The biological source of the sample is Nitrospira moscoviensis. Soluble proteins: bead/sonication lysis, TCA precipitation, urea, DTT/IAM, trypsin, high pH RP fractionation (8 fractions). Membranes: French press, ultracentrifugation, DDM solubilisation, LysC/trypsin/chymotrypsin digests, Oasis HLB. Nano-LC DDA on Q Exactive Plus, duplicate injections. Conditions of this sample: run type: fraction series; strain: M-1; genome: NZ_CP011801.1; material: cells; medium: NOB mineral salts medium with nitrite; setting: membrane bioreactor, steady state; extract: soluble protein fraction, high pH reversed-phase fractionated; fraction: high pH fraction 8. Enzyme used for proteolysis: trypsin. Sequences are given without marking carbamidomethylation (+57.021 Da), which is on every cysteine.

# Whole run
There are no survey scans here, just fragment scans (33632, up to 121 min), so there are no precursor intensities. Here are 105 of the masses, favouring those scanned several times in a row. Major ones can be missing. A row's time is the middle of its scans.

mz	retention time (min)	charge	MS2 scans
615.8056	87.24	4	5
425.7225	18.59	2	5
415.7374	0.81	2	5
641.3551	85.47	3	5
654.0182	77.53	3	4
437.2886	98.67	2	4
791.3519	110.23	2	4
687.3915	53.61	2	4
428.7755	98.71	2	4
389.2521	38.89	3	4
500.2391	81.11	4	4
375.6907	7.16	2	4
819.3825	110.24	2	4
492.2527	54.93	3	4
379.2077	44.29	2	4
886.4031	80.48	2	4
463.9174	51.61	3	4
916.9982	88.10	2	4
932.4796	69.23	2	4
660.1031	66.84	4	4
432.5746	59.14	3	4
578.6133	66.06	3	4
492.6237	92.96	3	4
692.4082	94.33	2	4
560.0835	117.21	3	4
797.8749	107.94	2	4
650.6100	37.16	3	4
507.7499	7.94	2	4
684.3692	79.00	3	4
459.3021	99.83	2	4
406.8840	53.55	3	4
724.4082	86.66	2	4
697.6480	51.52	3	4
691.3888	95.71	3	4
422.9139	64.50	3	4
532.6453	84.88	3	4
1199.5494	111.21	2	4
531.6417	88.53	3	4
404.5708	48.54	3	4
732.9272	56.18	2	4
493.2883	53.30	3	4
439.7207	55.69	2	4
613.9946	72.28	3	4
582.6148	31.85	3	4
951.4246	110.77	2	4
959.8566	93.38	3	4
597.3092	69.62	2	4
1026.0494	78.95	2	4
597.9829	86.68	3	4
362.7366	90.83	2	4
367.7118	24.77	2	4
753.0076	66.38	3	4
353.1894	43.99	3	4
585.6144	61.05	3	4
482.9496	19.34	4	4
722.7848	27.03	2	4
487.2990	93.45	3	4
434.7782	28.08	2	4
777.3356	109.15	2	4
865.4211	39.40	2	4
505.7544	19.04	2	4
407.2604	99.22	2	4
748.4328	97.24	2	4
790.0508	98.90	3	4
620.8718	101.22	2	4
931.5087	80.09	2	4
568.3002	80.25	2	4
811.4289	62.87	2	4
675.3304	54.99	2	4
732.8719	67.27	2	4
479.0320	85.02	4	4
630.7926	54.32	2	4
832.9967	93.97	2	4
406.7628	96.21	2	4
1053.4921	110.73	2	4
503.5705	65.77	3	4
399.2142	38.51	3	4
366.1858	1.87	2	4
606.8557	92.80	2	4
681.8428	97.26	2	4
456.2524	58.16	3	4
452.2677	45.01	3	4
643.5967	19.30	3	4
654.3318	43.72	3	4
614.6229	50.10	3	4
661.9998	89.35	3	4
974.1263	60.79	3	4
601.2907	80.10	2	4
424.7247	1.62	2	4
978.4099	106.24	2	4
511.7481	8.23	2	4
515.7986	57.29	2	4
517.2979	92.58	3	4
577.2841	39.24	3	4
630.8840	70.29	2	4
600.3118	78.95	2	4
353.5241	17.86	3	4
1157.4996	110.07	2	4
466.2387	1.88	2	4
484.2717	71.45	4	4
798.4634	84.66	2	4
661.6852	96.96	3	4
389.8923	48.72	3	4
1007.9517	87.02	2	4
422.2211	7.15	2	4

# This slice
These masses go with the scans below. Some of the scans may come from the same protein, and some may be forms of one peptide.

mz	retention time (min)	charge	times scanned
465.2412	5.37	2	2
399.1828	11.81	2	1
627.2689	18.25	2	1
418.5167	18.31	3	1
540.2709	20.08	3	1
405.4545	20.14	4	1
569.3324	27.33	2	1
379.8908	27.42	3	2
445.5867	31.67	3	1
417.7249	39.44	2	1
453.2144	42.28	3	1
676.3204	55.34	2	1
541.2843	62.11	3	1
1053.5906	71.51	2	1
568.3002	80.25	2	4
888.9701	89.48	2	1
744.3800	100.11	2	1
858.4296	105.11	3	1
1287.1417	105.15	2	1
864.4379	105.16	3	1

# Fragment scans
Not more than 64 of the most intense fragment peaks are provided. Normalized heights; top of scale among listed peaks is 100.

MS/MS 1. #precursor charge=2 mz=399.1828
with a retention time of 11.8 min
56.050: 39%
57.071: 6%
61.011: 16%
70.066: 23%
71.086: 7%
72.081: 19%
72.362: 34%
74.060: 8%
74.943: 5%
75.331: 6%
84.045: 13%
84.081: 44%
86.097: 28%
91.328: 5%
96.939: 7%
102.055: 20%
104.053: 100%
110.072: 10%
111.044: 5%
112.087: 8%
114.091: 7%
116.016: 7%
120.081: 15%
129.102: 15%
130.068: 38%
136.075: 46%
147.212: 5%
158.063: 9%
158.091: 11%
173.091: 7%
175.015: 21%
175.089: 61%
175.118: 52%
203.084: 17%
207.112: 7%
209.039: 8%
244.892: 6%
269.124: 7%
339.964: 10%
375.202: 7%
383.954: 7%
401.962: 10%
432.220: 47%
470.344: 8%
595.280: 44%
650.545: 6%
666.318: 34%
Candidate sequences:
1. MAYGAER (confidence 99%)
Peak identities: 175.118 y1, 375.202 y3, 432.220 y4, 595.280 y5, 666.318 y6, 203.084 b2, 158.091 y1-NH3, 175.089 a2, 84.045 imm(E-H2O), 102.055 imm(E), 104.053 imm(M), 112.087 imm(R-NH3), 136.075 imm(Y)

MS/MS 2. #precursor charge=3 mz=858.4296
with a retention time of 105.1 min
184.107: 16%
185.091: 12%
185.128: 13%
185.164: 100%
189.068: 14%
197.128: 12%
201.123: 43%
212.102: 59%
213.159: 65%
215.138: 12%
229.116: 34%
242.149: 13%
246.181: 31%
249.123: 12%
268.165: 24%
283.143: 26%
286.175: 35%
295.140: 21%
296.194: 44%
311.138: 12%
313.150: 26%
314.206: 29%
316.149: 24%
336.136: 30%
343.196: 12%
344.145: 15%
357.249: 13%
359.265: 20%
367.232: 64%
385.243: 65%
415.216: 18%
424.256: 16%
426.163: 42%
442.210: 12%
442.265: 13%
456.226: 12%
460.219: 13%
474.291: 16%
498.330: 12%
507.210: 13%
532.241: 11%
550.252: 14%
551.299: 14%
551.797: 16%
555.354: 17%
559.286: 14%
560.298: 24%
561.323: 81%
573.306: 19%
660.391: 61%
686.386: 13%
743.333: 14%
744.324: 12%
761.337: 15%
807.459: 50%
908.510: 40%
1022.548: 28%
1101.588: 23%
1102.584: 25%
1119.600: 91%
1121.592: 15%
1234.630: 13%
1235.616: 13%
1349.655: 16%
Candidate sequences:
1. VITAIGMFYDLDDPNTFVSDIVK (confidence 99%)
Peak identities: 246.181 y2, 359.265 y3, 474.291 y4, 561.323 y5, 660.391 y6, 807.459 y7, 908.510 y8, 1022.548 y9, 1119.600 y10, 560.298 y10++, 1234.630 y11, 1349.655 y12, 213.159 b2, 314.206 b3, 385.243 b4, 498.330 b5, 555.354 b6, 686.386 b7, 1101.588 y10-H2O, 1102.584 y10-NH3, 551.299 y10-H2O++, 296.194 b3-H2O, 367.232 b4-H2O, 185.164 a2, 357.249 a4, 184.107 internal PN-CO, 185.128 internal AI, 189.068 internal GM, 197.128 internal IT-H2O, 201.123 internal DL-CO, 212.102 internal PN, 215.138 internal IT, 229.116 internal DL, 242.149 internal AIG, 249.123 internal TF, 268.165 internal ITA-H2O, 283.143 internal FY-CO, 286.175 internal ITA, 295.140 internal PNT-H2O, 311.138 internal FY, 313.150 internal PNT, 316.149 internal SDI, 336.136 internal GMF, 343.196 internal TAIG, 344.145 internal DLD, 415.216 internal VSDI, 426.163 internal FYD, 460.219 internal PNTF, 507.210 internal YDLD, 559.286 internal PNTFV, 551.797 y10-H2O++ iso1

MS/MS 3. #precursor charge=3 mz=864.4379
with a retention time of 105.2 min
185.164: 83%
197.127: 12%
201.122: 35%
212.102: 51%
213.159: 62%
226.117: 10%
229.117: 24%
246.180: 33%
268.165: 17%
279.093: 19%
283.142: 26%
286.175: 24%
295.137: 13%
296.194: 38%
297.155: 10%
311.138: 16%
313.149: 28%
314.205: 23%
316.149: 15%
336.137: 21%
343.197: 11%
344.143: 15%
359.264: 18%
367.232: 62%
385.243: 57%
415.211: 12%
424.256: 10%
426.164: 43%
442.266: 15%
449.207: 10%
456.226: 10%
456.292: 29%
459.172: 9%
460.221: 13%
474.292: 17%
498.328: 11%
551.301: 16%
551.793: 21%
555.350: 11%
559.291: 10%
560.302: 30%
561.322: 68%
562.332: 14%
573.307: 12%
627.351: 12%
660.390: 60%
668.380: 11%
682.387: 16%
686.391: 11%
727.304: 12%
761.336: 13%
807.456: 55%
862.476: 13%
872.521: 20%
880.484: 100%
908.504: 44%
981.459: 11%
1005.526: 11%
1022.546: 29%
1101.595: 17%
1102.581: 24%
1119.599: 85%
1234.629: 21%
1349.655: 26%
Candidate sequences:
1. VITAIGM(ox)FYDLDDPNTFVSDIVK via the M+2 peak (confidence 90%)
Peak identities: 246.180 y2, 359.264 y3, 474.292 y4, 561.322 y5, 660.390 y6, 807.456 y7, 908.504 y8, 1022.546 y9, 1119.599 y10, 560.302 y10++, 1234.629 y11, 1349.655 y12, 213.159 b2, 314.205 b3, 385.243 b4, 498.328 b5, 555.350 b6, 1005.526 y9-NH3, 1101.595 y10-H2O, 1102.581 y10-NH3, 551.301 y10-H2O++, 551.793 y10-NH3++, 296.194 b3-H2O, 367.232 b4-H2O, 185.164 a2, 201.122 internal DL-CO, 212.102 internal PN, 229.117 internal DL, 268.165 internal ITA-H2O, 283.142 internal FY-CO, 286.175 internal ITA, 295.137 internal PNT-H2O, 311.138 internal FY, 313.149 internal PNT, 316.149 internal SDI, 343.197 internal TAIG, 344.143 internal DLD, 426.164 internal FYD, 459.172 internal DLDD

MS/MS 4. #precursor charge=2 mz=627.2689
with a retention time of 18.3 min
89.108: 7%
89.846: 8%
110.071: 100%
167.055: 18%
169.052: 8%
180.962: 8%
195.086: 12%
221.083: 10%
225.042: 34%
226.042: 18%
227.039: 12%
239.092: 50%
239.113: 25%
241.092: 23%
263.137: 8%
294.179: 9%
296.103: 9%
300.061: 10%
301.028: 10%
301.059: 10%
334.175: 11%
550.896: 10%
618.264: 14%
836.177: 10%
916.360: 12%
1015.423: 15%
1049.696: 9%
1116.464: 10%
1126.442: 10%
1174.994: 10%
Candidate sequences:
1. HTVSCEAMYR (confidence 90%)
Peak identities: 1015.423 y8, 1116.464 y9, 239.113 b2, 916.360 b8, 618.264 parent-H2O++, 110.071 imm(H)

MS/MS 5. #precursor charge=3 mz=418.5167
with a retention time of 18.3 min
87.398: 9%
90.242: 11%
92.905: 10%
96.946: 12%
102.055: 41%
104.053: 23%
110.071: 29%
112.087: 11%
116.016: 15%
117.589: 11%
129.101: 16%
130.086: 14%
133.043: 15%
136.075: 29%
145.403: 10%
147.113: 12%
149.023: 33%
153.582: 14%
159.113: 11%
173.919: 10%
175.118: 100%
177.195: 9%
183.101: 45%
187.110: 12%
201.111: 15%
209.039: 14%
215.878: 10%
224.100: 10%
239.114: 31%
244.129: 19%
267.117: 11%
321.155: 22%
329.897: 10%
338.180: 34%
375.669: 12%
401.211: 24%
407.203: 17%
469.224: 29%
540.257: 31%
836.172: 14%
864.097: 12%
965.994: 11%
Candidate sequences:
1. HTVSCEAMYR (confidence 99%)
Peak identities: 175.118 y1, 469.224 y3, 540.257 y4, 239.114 b2, 338.180 b3, 321.155 y2-NH3, 407.203 b4-H2O, 102.055 imm(E), 104.053 imm(M), 110.071 imm(H), 112.087 imm(R-NH3), 133.043 imm(C(cam)), 136.075 imm(Y)

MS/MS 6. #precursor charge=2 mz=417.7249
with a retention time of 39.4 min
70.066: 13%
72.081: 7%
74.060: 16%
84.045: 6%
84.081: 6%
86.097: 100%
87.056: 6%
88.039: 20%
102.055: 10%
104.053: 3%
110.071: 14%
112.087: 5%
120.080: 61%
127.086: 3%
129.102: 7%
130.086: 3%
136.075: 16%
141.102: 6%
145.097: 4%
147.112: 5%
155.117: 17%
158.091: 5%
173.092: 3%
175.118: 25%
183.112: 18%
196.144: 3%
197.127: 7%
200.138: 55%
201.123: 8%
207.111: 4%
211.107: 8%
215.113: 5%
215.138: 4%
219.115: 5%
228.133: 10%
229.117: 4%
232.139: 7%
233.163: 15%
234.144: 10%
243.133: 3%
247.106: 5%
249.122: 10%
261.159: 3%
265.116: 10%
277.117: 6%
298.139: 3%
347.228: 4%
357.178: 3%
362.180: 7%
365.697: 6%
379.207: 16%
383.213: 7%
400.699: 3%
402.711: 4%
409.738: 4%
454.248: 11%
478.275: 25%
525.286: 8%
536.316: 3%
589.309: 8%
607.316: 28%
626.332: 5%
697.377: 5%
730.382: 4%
Candidate sequences:
1. NLEVFGR (confidence 99%)
Peak identities: 175.118 y1, 232.139 y2, 379.207 y3, 478.275 y4, 607.316 y5, 228.133 b2, 357.178 b3, 158.091 y1-NH3, 215.113 y2-NH3, 362.180 y3-NH3, 589.309 y5-H2O, 211.107 b2-NH3, 87.056 a1, 200.138 a2, 201.123 internal EV-CO, 215.138 internal LE-CO, 229.117 internal EV, 243.133 internal LE, 72.081 imm(V), 84.045 imm(E-H2O), 86.097 imm(L/I), 102.055 imm(E), 112.087 imm(R-NH3), 120.080 imm(F)

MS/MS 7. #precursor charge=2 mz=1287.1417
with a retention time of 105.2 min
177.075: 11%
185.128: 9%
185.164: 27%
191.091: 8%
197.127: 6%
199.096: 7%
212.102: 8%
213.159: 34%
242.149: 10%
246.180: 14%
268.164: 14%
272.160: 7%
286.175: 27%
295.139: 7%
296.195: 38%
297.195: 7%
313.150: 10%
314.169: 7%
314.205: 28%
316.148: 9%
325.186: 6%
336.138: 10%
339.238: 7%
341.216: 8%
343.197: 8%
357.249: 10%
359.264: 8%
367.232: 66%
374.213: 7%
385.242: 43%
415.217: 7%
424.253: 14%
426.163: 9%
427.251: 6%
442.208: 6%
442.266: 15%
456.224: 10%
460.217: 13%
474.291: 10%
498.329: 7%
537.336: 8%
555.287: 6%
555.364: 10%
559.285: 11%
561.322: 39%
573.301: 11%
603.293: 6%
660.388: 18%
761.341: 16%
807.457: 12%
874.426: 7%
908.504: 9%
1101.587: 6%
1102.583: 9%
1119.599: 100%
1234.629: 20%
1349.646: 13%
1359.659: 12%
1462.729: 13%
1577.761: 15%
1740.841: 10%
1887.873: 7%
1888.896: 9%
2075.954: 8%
Same neutral mass as scan 2, in a different charge state and at about the same time. Shared peaks include scan 2's y4, y5, y6, y7, y8, y10, y11 and y12.
Candidate sequences:
1. VITAIGMFYDLDDPNTFVSDIVK (confidence 99%)
Peak identities: 246.180 y2, 359.264 y3, 474.291 y4, 561.322 y5, 660.388 y6, 807.457 y7, 908.504 y8, 1119.599 y10, 1234.629 y11, 1349.646 y12, 1462.729 y13, 1577.761 y14, 2075.954 y18, 213.159 b2, 314.205 b3, 385.242 b4, 498.329 b5, 1101.587 y10-H2O, 1102.583 y10-NH3, 296.195 b3-H2O, 367.232 b4-H2O, 537.336 b6-H2O, 185.164 a2, 357.249 a4, 185.128 internal AI, 212.102 internal PN, 242.149 internal AIG, 268.164 internal ITA-H2O, 286.175 internal ITA, 295.139 internal PNT-H2O, 313.150 internal PNT, 316.148 internal SDI, 336.138 internal GMF, 343.197 internal TAIG, 415.217 internal VSDI, 426.163 internal FYD, 460.217 internal PNTF, 559.285 internal PNTFV

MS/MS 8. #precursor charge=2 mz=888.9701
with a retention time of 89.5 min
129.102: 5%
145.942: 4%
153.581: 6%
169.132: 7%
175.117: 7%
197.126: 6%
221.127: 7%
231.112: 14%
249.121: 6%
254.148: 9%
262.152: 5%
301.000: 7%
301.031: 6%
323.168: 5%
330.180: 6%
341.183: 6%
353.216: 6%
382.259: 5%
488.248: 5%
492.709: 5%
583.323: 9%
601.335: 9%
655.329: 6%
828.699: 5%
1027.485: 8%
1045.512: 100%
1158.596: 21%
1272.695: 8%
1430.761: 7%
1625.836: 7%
Candidate sequences:
1. FTVGTLIPVISEEESR (confidence 90%)
Peak identities: 175.117 y1, 262.152 y2, 1045.512 y9, 1158.596 y10, 249.121 b2, 1027.485 y9-H2O, 231.112 b2-H2O, 330.180 b3-H2O, 488.248 b5-H2O, 601.335 b6-H2O, 221.127 a2, 169.132 internal PV-CO, 197.126 internal PV, 655.329 internal PVISEE

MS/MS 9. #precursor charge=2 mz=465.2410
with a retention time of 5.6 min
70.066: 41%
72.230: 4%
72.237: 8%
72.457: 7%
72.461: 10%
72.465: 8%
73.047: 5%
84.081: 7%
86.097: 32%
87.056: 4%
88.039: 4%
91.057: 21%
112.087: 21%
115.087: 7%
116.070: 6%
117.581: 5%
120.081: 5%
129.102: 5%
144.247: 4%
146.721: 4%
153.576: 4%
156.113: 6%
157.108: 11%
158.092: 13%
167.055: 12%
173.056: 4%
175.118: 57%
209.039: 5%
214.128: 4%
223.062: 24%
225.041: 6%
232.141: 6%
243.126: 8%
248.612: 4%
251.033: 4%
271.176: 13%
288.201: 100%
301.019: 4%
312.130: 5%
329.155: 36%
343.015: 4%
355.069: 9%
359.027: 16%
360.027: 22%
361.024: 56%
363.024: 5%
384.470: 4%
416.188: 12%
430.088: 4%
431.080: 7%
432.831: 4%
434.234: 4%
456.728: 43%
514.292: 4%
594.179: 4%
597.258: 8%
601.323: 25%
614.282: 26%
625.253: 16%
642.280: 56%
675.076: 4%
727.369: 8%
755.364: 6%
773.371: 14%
Candidate sequences:
1. RGDSPELR (confidence 99%)
Peak identities: 175.118 y1, 288.201 y2, 514.292 y4, 601.323 y5, 773.371 y7, 214.128 b2, 329.155 b3, 416.188 b4, 642.280 b6, 755.364 b7, 157.108 y1-H2O, 158.092 y1-NH3, 271.176 y2-NH3, 312.130 b3-NH3, 248.612 b5-NH3++, 625.253 b6-NH3, 614.282 a6, 727.369 a7, 456.728 parent-NH3++, 173.056 internal GD, 70.066 imm(P), 86.097 imm(L/I), 88.039 imm(D), 112.087 imm(R-NH3)

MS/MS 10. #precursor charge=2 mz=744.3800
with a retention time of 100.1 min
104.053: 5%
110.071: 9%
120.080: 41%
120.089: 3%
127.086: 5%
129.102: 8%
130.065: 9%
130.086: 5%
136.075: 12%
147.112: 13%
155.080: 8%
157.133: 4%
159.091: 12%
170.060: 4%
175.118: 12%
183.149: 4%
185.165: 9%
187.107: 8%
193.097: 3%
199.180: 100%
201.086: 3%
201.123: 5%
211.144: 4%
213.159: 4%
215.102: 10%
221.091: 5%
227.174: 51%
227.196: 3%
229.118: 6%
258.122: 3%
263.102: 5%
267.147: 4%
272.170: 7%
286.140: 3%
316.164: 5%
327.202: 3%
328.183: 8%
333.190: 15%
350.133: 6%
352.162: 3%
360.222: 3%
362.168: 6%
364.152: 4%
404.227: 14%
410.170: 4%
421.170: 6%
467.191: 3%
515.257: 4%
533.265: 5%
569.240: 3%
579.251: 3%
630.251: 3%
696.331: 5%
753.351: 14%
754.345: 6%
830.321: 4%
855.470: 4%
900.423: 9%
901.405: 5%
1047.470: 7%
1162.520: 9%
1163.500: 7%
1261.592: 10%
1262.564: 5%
Candidate sequences:
1. IIVDFFGYEAWK (confidence 99%)
Peak identities: 147.112 y1, 333.190 y2, 404.227 y3, 533.265 y4, 696.331 y5, 753.351 y6, 900.423 y7, 1162.520 y9, 1261.592 y10, 227.174 b2, 129.102 y1-H2O, 130.086 y1-NH3, 316.164 y2-NH3, 515.257 y4-H2O, 199.180 a2, 185.165 internal IV-CO, 187.107 internal VD-CO, 193.097 internal GY-CO, 201.086 internal EA, 213.159 internal IV, 215.102 internal VD, 221.091 internal GY, 258.122 internal AW, 263.102 internal DF, 328.183 internal IVD, 350.133 internal GYE, 352.162 internal FFG, 362.168 internal VDF, 410.170 internal DFF, 421.170 internal GYEA, 467.191 internal DFFG, 120.080 imm(F), 136.075 imm(Y), 159.091 imm(W)

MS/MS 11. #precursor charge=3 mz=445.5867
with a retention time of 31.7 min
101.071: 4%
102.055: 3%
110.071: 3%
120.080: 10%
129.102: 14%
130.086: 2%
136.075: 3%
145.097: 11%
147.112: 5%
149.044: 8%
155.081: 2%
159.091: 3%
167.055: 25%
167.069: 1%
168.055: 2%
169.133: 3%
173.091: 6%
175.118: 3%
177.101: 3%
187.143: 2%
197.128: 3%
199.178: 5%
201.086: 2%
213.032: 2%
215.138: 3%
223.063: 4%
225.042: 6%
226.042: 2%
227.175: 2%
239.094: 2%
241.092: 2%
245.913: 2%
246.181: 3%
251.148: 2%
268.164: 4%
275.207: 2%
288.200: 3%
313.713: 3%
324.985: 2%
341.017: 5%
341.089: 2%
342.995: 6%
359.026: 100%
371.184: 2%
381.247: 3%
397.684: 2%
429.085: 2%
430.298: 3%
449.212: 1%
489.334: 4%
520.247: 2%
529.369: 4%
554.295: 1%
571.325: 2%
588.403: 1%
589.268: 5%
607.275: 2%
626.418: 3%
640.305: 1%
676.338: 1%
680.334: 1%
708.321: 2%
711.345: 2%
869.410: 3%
Candidate sequences:
1. YREASTPVALVK via the M+1 peak (confidence 90%)
Peak identities: 147.112 y1, 246.181 y2, 430.298 y4, 529.369 y5, 626.418 y6, 313.713 y6++, 449.212 b3, 520.247 b4, 607.275 b5, 708.321 b6, 129.102 y1-H2O, 130.086 y1-NH3, 589.268 b5-H2O, 680.334 a6, 102.055 imm(E), 136.075 imm(Y)

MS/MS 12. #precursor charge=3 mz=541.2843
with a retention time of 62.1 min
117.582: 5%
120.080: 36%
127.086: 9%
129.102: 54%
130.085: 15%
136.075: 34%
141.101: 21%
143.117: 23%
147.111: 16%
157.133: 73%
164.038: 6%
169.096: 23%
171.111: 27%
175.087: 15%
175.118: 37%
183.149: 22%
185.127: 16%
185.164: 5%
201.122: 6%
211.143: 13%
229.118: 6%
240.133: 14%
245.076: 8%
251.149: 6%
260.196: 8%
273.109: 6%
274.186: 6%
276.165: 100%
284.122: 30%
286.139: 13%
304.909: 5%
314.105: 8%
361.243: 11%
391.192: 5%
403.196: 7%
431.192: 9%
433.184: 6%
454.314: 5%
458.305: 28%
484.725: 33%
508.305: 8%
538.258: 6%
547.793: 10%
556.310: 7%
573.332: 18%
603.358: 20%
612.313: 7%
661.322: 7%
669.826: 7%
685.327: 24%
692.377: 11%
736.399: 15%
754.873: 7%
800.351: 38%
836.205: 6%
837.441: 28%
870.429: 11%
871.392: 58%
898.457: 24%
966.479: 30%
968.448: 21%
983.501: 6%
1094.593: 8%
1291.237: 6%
Candidate sequences:
1. LGLDEKETYDALVR (confidence 99%)
Peak identities: 175.118 y1, 274.186 y2, 458.305 y4, 573.332 y5, 736.399 y6, 837.441 y7, 966.479 y8, 547.793 y9++, 612.313 y10++, 669.826 y11++, 754.873 y13++, 171.111 b2, 556.310 y5-NH3, 143.117 a2, 286.139 internal GLD, 136.075 imm(Y)

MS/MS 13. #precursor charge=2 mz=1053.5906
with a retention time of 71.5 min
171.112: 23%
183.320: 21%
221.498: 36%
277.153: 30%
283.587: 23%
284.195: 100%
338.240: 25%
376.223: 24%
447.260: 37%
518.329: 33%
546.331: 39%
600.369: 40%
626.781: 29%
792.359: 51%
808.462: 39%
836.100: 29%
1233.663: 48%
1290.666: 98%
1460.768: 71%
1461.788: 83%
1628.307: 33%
Candidate sequences:
1. GILYVVGIGPGAEAHATPAALK via the M+1 peak (confidence 90%)
Peak identities: 600.369 y6, 808.462 y8, 1233.663 y13, 1290.666 y14, 1460.768 y16, 171.112 b2, 284.195 b3, 447.260 b4, 546.331 b5, 518.329 a5, 277.153 internal LY, 376.223 internal LYV

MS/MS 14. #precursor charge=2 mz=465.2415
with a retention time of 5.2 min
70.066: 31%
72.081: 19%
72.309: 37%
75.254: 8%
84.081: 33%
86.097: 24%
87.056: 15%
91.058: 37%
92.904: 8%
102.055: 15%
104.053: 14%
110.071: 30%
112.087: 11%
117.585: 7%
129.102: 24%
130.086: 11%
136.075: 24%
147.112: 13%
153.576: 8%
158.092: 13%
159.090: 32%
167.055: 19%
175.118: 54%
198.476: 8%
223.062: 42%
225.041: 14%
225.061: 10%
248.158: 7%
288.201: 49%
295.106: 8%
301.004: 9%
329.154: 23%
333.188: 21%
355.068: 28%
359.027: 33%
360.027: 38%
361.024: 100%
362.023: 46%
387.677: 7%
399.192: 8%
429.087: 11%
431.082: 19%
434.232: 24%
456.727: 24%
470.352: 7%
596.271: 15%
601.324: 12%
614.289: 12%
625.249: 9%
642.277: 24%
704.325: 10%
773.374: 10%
Same precursor as scan 9 and at about the same time. Recurring here: scan 9's b3, b6, y1, y2, y5 and y7.
Candidate sequences:
1. RGDSPELR (confidence 99%)
Peak identities: 175.118 y1, 288.201 y2, 601.324 y5, 773.374 y7, 329.154 b3, 642.277 b6, 158.092 y1-NH3, 625.249 b6-NH3, 614.289 a6, 456.727 parent-NH3++, 70.066 imm(P), 86.097 imm(L/I), 102.055 imm(E), 112.087 imm(R-NH3)

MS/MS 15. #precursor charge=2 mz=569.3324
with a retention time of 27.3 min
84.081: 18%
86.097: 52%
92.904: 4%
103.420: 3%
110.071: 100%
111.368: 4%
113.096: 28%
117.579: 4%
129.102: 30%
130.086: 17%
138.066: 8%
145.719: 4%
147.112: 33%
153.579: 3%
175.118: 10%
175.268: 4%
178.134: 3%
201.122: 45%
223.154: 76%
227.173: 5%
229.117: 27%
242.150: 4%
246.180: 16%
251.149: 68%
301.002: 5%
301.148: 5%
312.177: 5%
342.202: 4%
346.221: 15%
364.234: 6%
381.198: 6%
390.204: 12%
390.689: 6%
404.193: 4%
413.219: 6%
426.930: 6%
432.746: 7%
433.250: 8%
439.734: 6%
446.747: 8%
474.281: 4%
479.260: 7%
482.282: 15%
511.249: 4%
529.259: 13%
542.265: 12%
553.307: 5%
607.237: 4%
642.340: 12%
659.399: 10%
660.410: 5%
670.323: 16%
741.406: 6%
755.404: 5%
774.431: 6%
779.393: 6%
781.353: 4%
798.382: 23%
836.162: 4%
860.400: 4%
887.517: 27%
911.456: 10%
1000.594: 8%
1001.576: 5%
Candidate sequences:
1. HLLDGKDIVK (confidence 99%)
Peak identities: 147.112 y1, 246.180 y2, 474.281 y4, 659.399 y6, 774.431 y7, 887.517 y8, 1000.594 y9, 251.149 b2, 364.234 b3, 479.260 b4, 779.393 b7, 390.204 b7++, 446.747 b8++, 129.102 y1-H2O, 130.086 y1-NH3, 346.221 b3-H2O, 381.198 b7-H2O++, 223.154 a2, 227.173 internal LL, 301.148 internal DGK, 84.081 imm(K-NH3), 86.097 imm(L/I), 110.071 imm(H)
Likely interfering peptide: DLLQQETHR (2+, m/z 570.29): 175.118 y1, 229.117 b2, 312.177 y2, 342.202 b3, 542.265 y4, 670.323 y5, 798.382 y6

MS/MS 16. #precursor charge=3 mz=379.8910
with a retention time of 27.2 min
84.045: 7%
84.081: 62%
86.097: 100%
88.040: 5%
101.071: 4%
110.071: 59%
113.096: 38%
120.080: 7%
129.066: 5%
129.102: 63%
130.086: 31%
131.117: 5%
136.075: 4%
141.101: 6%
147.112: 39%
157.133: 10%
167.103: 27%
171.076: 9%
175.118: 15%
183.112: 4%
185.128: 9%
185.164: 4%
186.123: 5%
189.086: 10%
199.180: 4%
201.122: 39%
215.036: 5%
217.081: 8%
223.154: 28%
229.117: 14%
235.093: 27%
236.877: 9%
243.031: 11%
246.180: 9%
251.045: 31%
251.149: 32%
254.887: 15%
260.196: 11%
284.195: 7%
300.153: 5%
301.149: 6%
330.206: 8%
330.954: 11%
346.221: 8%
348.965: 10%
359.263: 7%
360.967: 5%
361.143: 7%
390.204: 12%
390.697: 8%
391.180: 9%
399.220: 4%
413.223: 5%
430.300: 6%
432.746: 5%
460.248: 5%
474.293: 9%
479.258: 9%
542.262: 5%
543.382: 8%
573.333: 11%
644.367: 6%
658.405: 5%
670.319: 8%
The same neutral mass as scan 15, at another charge and at about the same time. Recurring here: scan 15's b2, b4, b7++, y1, y2 and y4.
Candidate sequences:
1. HLLDGKDIVK (confidence 99%)
Peak identities: 147.112 y1, 246.180 y2, 359.263 y3, 474.293 y4, 330.206 y6++, 251.149 b2, 479.258 b4, 390.204 b7++, 129.102 y1-H2O, 130.086 y1-NH3, 346.221 b3-H2O, 223.154 a2, 301.149 internal DGK, 399.220 internal LLDG, 84.081 imm(K-NH3), 86.097 imm(L/I), 88.040 imm(D), 110.071 imm(H)

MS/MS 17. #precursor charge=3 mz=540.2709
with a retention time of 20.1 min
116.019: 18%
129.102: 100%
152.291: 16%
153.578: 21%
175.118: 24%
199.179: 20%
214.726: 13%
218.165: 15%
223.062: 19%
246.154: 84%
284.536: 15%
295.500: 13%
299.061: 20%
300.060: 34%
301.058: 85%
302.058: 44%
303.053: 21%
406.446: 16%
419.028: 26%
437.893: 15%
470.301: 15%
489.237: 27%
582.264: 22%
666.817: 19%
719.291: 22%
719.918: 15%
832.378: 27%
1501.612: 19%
Candidate sequences:
1. TGKGDSLKLDDGADAR (confidence 90%)
Peak identities: 175.118 y1, 246.154 y2, 489.237 y5, 719.291 y7, 832.378 y8, 666.817 y13++

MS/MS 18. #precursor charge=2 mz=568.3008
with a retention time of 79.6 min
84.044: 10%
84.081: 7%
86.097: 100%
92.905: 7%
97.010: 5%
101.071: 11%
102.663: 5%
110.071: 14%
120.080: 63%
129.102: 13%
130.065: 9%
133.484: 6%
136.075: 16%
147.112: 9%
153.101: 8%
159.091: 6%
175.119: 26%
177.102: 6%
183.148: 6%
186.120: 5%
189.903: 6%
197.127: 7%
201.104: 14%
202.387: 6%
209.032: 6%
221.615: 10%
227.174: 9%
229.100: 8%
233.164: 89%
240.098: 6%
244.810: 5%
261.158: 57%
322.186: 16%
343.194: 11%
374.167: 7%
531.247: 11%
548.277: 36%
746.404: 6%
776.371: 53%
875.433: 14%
Candidate sequences:
1. FIVPMPEFR (confidence 99%)
Peak identities: 175.119 y1, 322.186 y2, 548.277 y4, 776.371 y6, 875.433 y7, 261.158 b2, 531.247 y4-NH3, 233.164 a2, 197.127 internal VP, 201.104 internal PM-CO, 229.100 internal PM, 374.167 internal PEF, 84.044 imm(E-H2O), 86.097 imm(L/I), 120.080 imm(F)

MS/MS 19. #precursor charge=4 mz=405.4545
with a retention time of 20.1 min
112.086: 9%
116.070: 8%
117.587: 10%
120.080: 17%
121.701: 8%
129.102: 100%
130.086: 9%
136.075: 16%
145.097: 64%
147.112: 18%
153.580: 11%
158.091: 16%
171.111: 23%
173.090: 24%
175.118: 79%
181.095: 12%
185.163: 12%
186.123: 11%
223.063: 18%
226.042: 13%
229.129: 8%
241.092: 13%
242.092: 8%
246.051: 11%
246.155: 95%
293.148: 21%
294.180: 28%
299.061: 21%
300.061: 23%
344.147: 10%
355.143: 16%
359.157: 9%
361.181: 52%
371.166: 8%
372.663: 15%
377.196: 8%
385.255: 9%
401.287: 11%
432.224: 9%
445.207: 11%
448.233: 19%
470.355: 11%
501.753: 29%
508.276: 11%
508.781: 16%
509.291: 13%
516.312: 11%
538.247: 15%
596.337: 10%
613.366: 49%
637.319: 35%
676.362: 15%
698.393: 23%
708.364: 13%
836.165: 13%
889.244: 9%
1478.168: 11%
Candidate sequences:
1. TGKGDSLKLDDGADAR (confidence 90%)
Peak identities: 175.118 y1, 246.155 y2, 361.181 y3, 181.095 y3++, 432.224 y4, 508.276 b10++, 158.091 y1-NH3, 229.129 y2-NH3, 344.147 internal LDD, 112.086 imm(R-NH3)

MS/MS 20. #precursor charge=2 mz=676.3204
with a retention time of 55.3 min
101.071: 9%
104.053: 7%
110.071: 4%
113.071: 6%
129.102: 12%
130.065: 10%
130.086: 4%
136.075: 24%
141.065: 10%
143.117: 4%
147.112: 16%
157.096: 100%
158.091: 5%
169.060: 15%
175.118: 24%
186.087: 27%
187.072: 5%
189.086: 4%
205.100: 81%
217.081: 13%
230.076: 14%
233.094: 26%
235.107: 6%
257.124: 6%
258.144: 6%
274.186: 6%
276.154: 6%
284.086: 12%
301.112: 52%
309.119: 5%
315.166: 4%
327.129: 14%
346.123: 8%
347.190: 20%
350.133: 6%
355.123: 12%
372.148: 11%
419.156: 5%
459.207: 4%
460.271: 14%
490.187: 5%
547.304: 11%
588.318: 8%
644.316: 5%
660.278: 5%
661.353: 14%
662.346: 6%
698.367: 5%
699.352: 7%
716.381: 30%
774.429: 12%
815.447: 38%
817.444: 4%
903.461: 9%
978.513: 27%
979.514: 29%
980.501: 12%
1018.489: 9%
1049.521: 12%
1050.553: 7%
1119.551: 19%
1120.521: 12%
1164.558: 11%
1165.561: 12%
Candidate sequences:
1. TMTDELNSIAEK (confidence 99%)
Peak identities: 147.112 y1, 276.154 y2, 347.190 y3, 460.271 y4, 547.304 y5, 661.353 y6, 774.429 y7, 903.461 y8, 1018.489 y9, 1119.551 y10, 233.094 b2, 129.102 y1-H2O, 130.086 y1-NH3, 258.144 y2-H2O, 644.316 y6-NH3, 205.100 a2, 315.166 internal LNS, 346.123 internal TDE, 459.207 internal TDEL, 104.053 imm(M)
Likely interfering peptide: ANDAYVQQWVR (2+, m/z 675.33): 175.118 y1, 186.087 b2, 274.186 y2, 301.112 b3, 372.148 b4, 588.318 y4, 716.381 y5, 815.447 y6, 978.513 y7

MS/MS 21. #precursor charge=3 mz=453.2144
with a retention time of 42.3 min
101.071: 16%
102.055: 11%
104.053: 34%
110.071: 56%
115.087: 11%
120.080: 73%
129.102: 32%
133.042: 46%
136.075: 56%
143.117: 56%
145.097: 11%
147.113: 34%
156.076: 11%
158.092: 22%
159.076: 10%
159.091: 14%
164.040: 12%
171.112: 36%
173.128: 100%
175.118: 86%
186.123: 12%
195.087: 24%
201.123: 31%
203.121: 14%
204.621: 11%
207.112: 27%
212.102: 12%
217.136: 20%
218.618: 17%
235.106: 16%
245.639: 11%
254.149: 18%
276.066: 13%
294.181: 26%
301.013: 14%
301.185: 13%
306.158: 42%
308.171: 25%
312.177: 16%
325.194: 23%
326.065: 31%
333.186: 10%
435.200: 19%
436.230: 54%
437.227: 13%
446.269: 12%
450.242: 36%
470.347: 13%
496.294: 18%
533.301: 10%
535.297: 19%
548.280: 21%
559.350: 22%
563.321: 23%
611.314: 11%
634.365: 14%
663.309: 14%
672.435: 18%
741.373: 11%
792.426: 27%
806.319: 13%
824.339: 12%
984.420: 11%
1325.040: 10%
Candidate sequences:
1. HGLQVCDIEMR (confidence 99%)
Peak identities: 175.118 y1, 306.158 y2, 435.200 y3, 548.280 y4, 663.309 y5, 195.087 b2, 308.171 b3, 436.230 b4, 218.618 b4++, 535.297 b5, 158.092 y1-NH3, 806.319 y6-NH3, 101.071 imm(Q), 102.055 imm(E), 104.053 imm(M), 110.071 imm(H), 133.042 imm(C(cam))

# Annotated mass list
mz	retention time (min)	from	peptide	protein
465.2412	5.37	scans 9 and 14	RGDSPELR	cbiH
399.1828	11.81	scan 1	MAYGAER	C-methyltransferase (A0A0K2GGB2)
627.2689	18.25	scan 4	HTVSCEAMYR	C-methyltransferase (A0A0K2GGB2)
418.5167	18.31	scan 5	HTVSCEAMYR	C-methyltransferase (A0A0K2GGB2)
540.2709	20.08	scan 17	TGKGDSLKLDDGADAR	C-methyltransferase (A0A0K2GGB2)
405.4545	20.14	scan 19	TGKGDSLKLDDGADAR	C-methyltransferase (A0A0K2GGB2)
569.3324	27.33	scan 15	HLLDGKDIVK	cbiH
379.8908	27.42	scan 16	HLLDGKDIVK	cbiH
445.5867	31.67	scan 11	YREASTPVALVK via the M+1 peak	cbiH
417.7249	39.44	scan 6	NLEVFGR	C-methyltransferase (A0A0K2GGB2)
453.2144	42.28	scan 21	HGLQVCDIEMR	C-methyltransferase (A0A0K2GGB2)
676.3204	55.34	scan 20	TMTDELNSIAEK	C-methyltransferase (A0A0K2GGB2)
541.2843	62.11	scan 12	LGLDEKETYDALVR	C-methyltransferase (A0A0K2GGB2)
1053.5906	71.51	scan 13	GILYVVGIGPGAEAHATPAALK via the M+1 peak	cbiH
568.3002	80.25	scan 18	FIVPMPEFR	C-methyltransferase (A0A0K2GGB2)
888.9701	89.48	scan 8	FTVGTLIPVISEEESR	C-methyltransferase (A0A0K2GGB2)
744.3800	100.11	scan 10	IIVDFFGYEAWK	C-methyltransferase (A0A0K2GGB2)
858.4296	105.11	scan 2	VITAIGMFYDLDDPNTFVSDIVK	C-methyltransferase (A0A0K2GGB2)
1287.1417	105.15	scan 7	VITAIGMFYDLDDPNTFVSDIVK	C-methyltransferase (A0A0K2GGB2)
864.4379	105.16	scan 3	VITAIGM(ox)FYDLDDPNTFVSDIVK via the M+2 peak	C-methyltransferase (A0A0K2GGB2)

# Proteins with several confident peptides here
- Scans 1, 2, 3, 4, 5, 6, 7, 8, 10, 12, 17, 18, 19, 20 and 21: 11 peptides of C-methyltransferase (NITMOv2_3502, A0A0K2GGB2). These scans cover residues 67-76, 87-98, 140-146, 152-170, 173-195, 242-252, 267-282, 293-306, 366-381 and 413-421 of its 425 residues.
- Scans 9, 11, 13, 14, 15 and 16: 4 peptides of Cobalt-precorrin-3B C(17)-methyltransferase (cbiH, A0A0K2GAP9). These scans cover residues 6-27, 47-56, 107-114 and 190-201 of its 278 residues.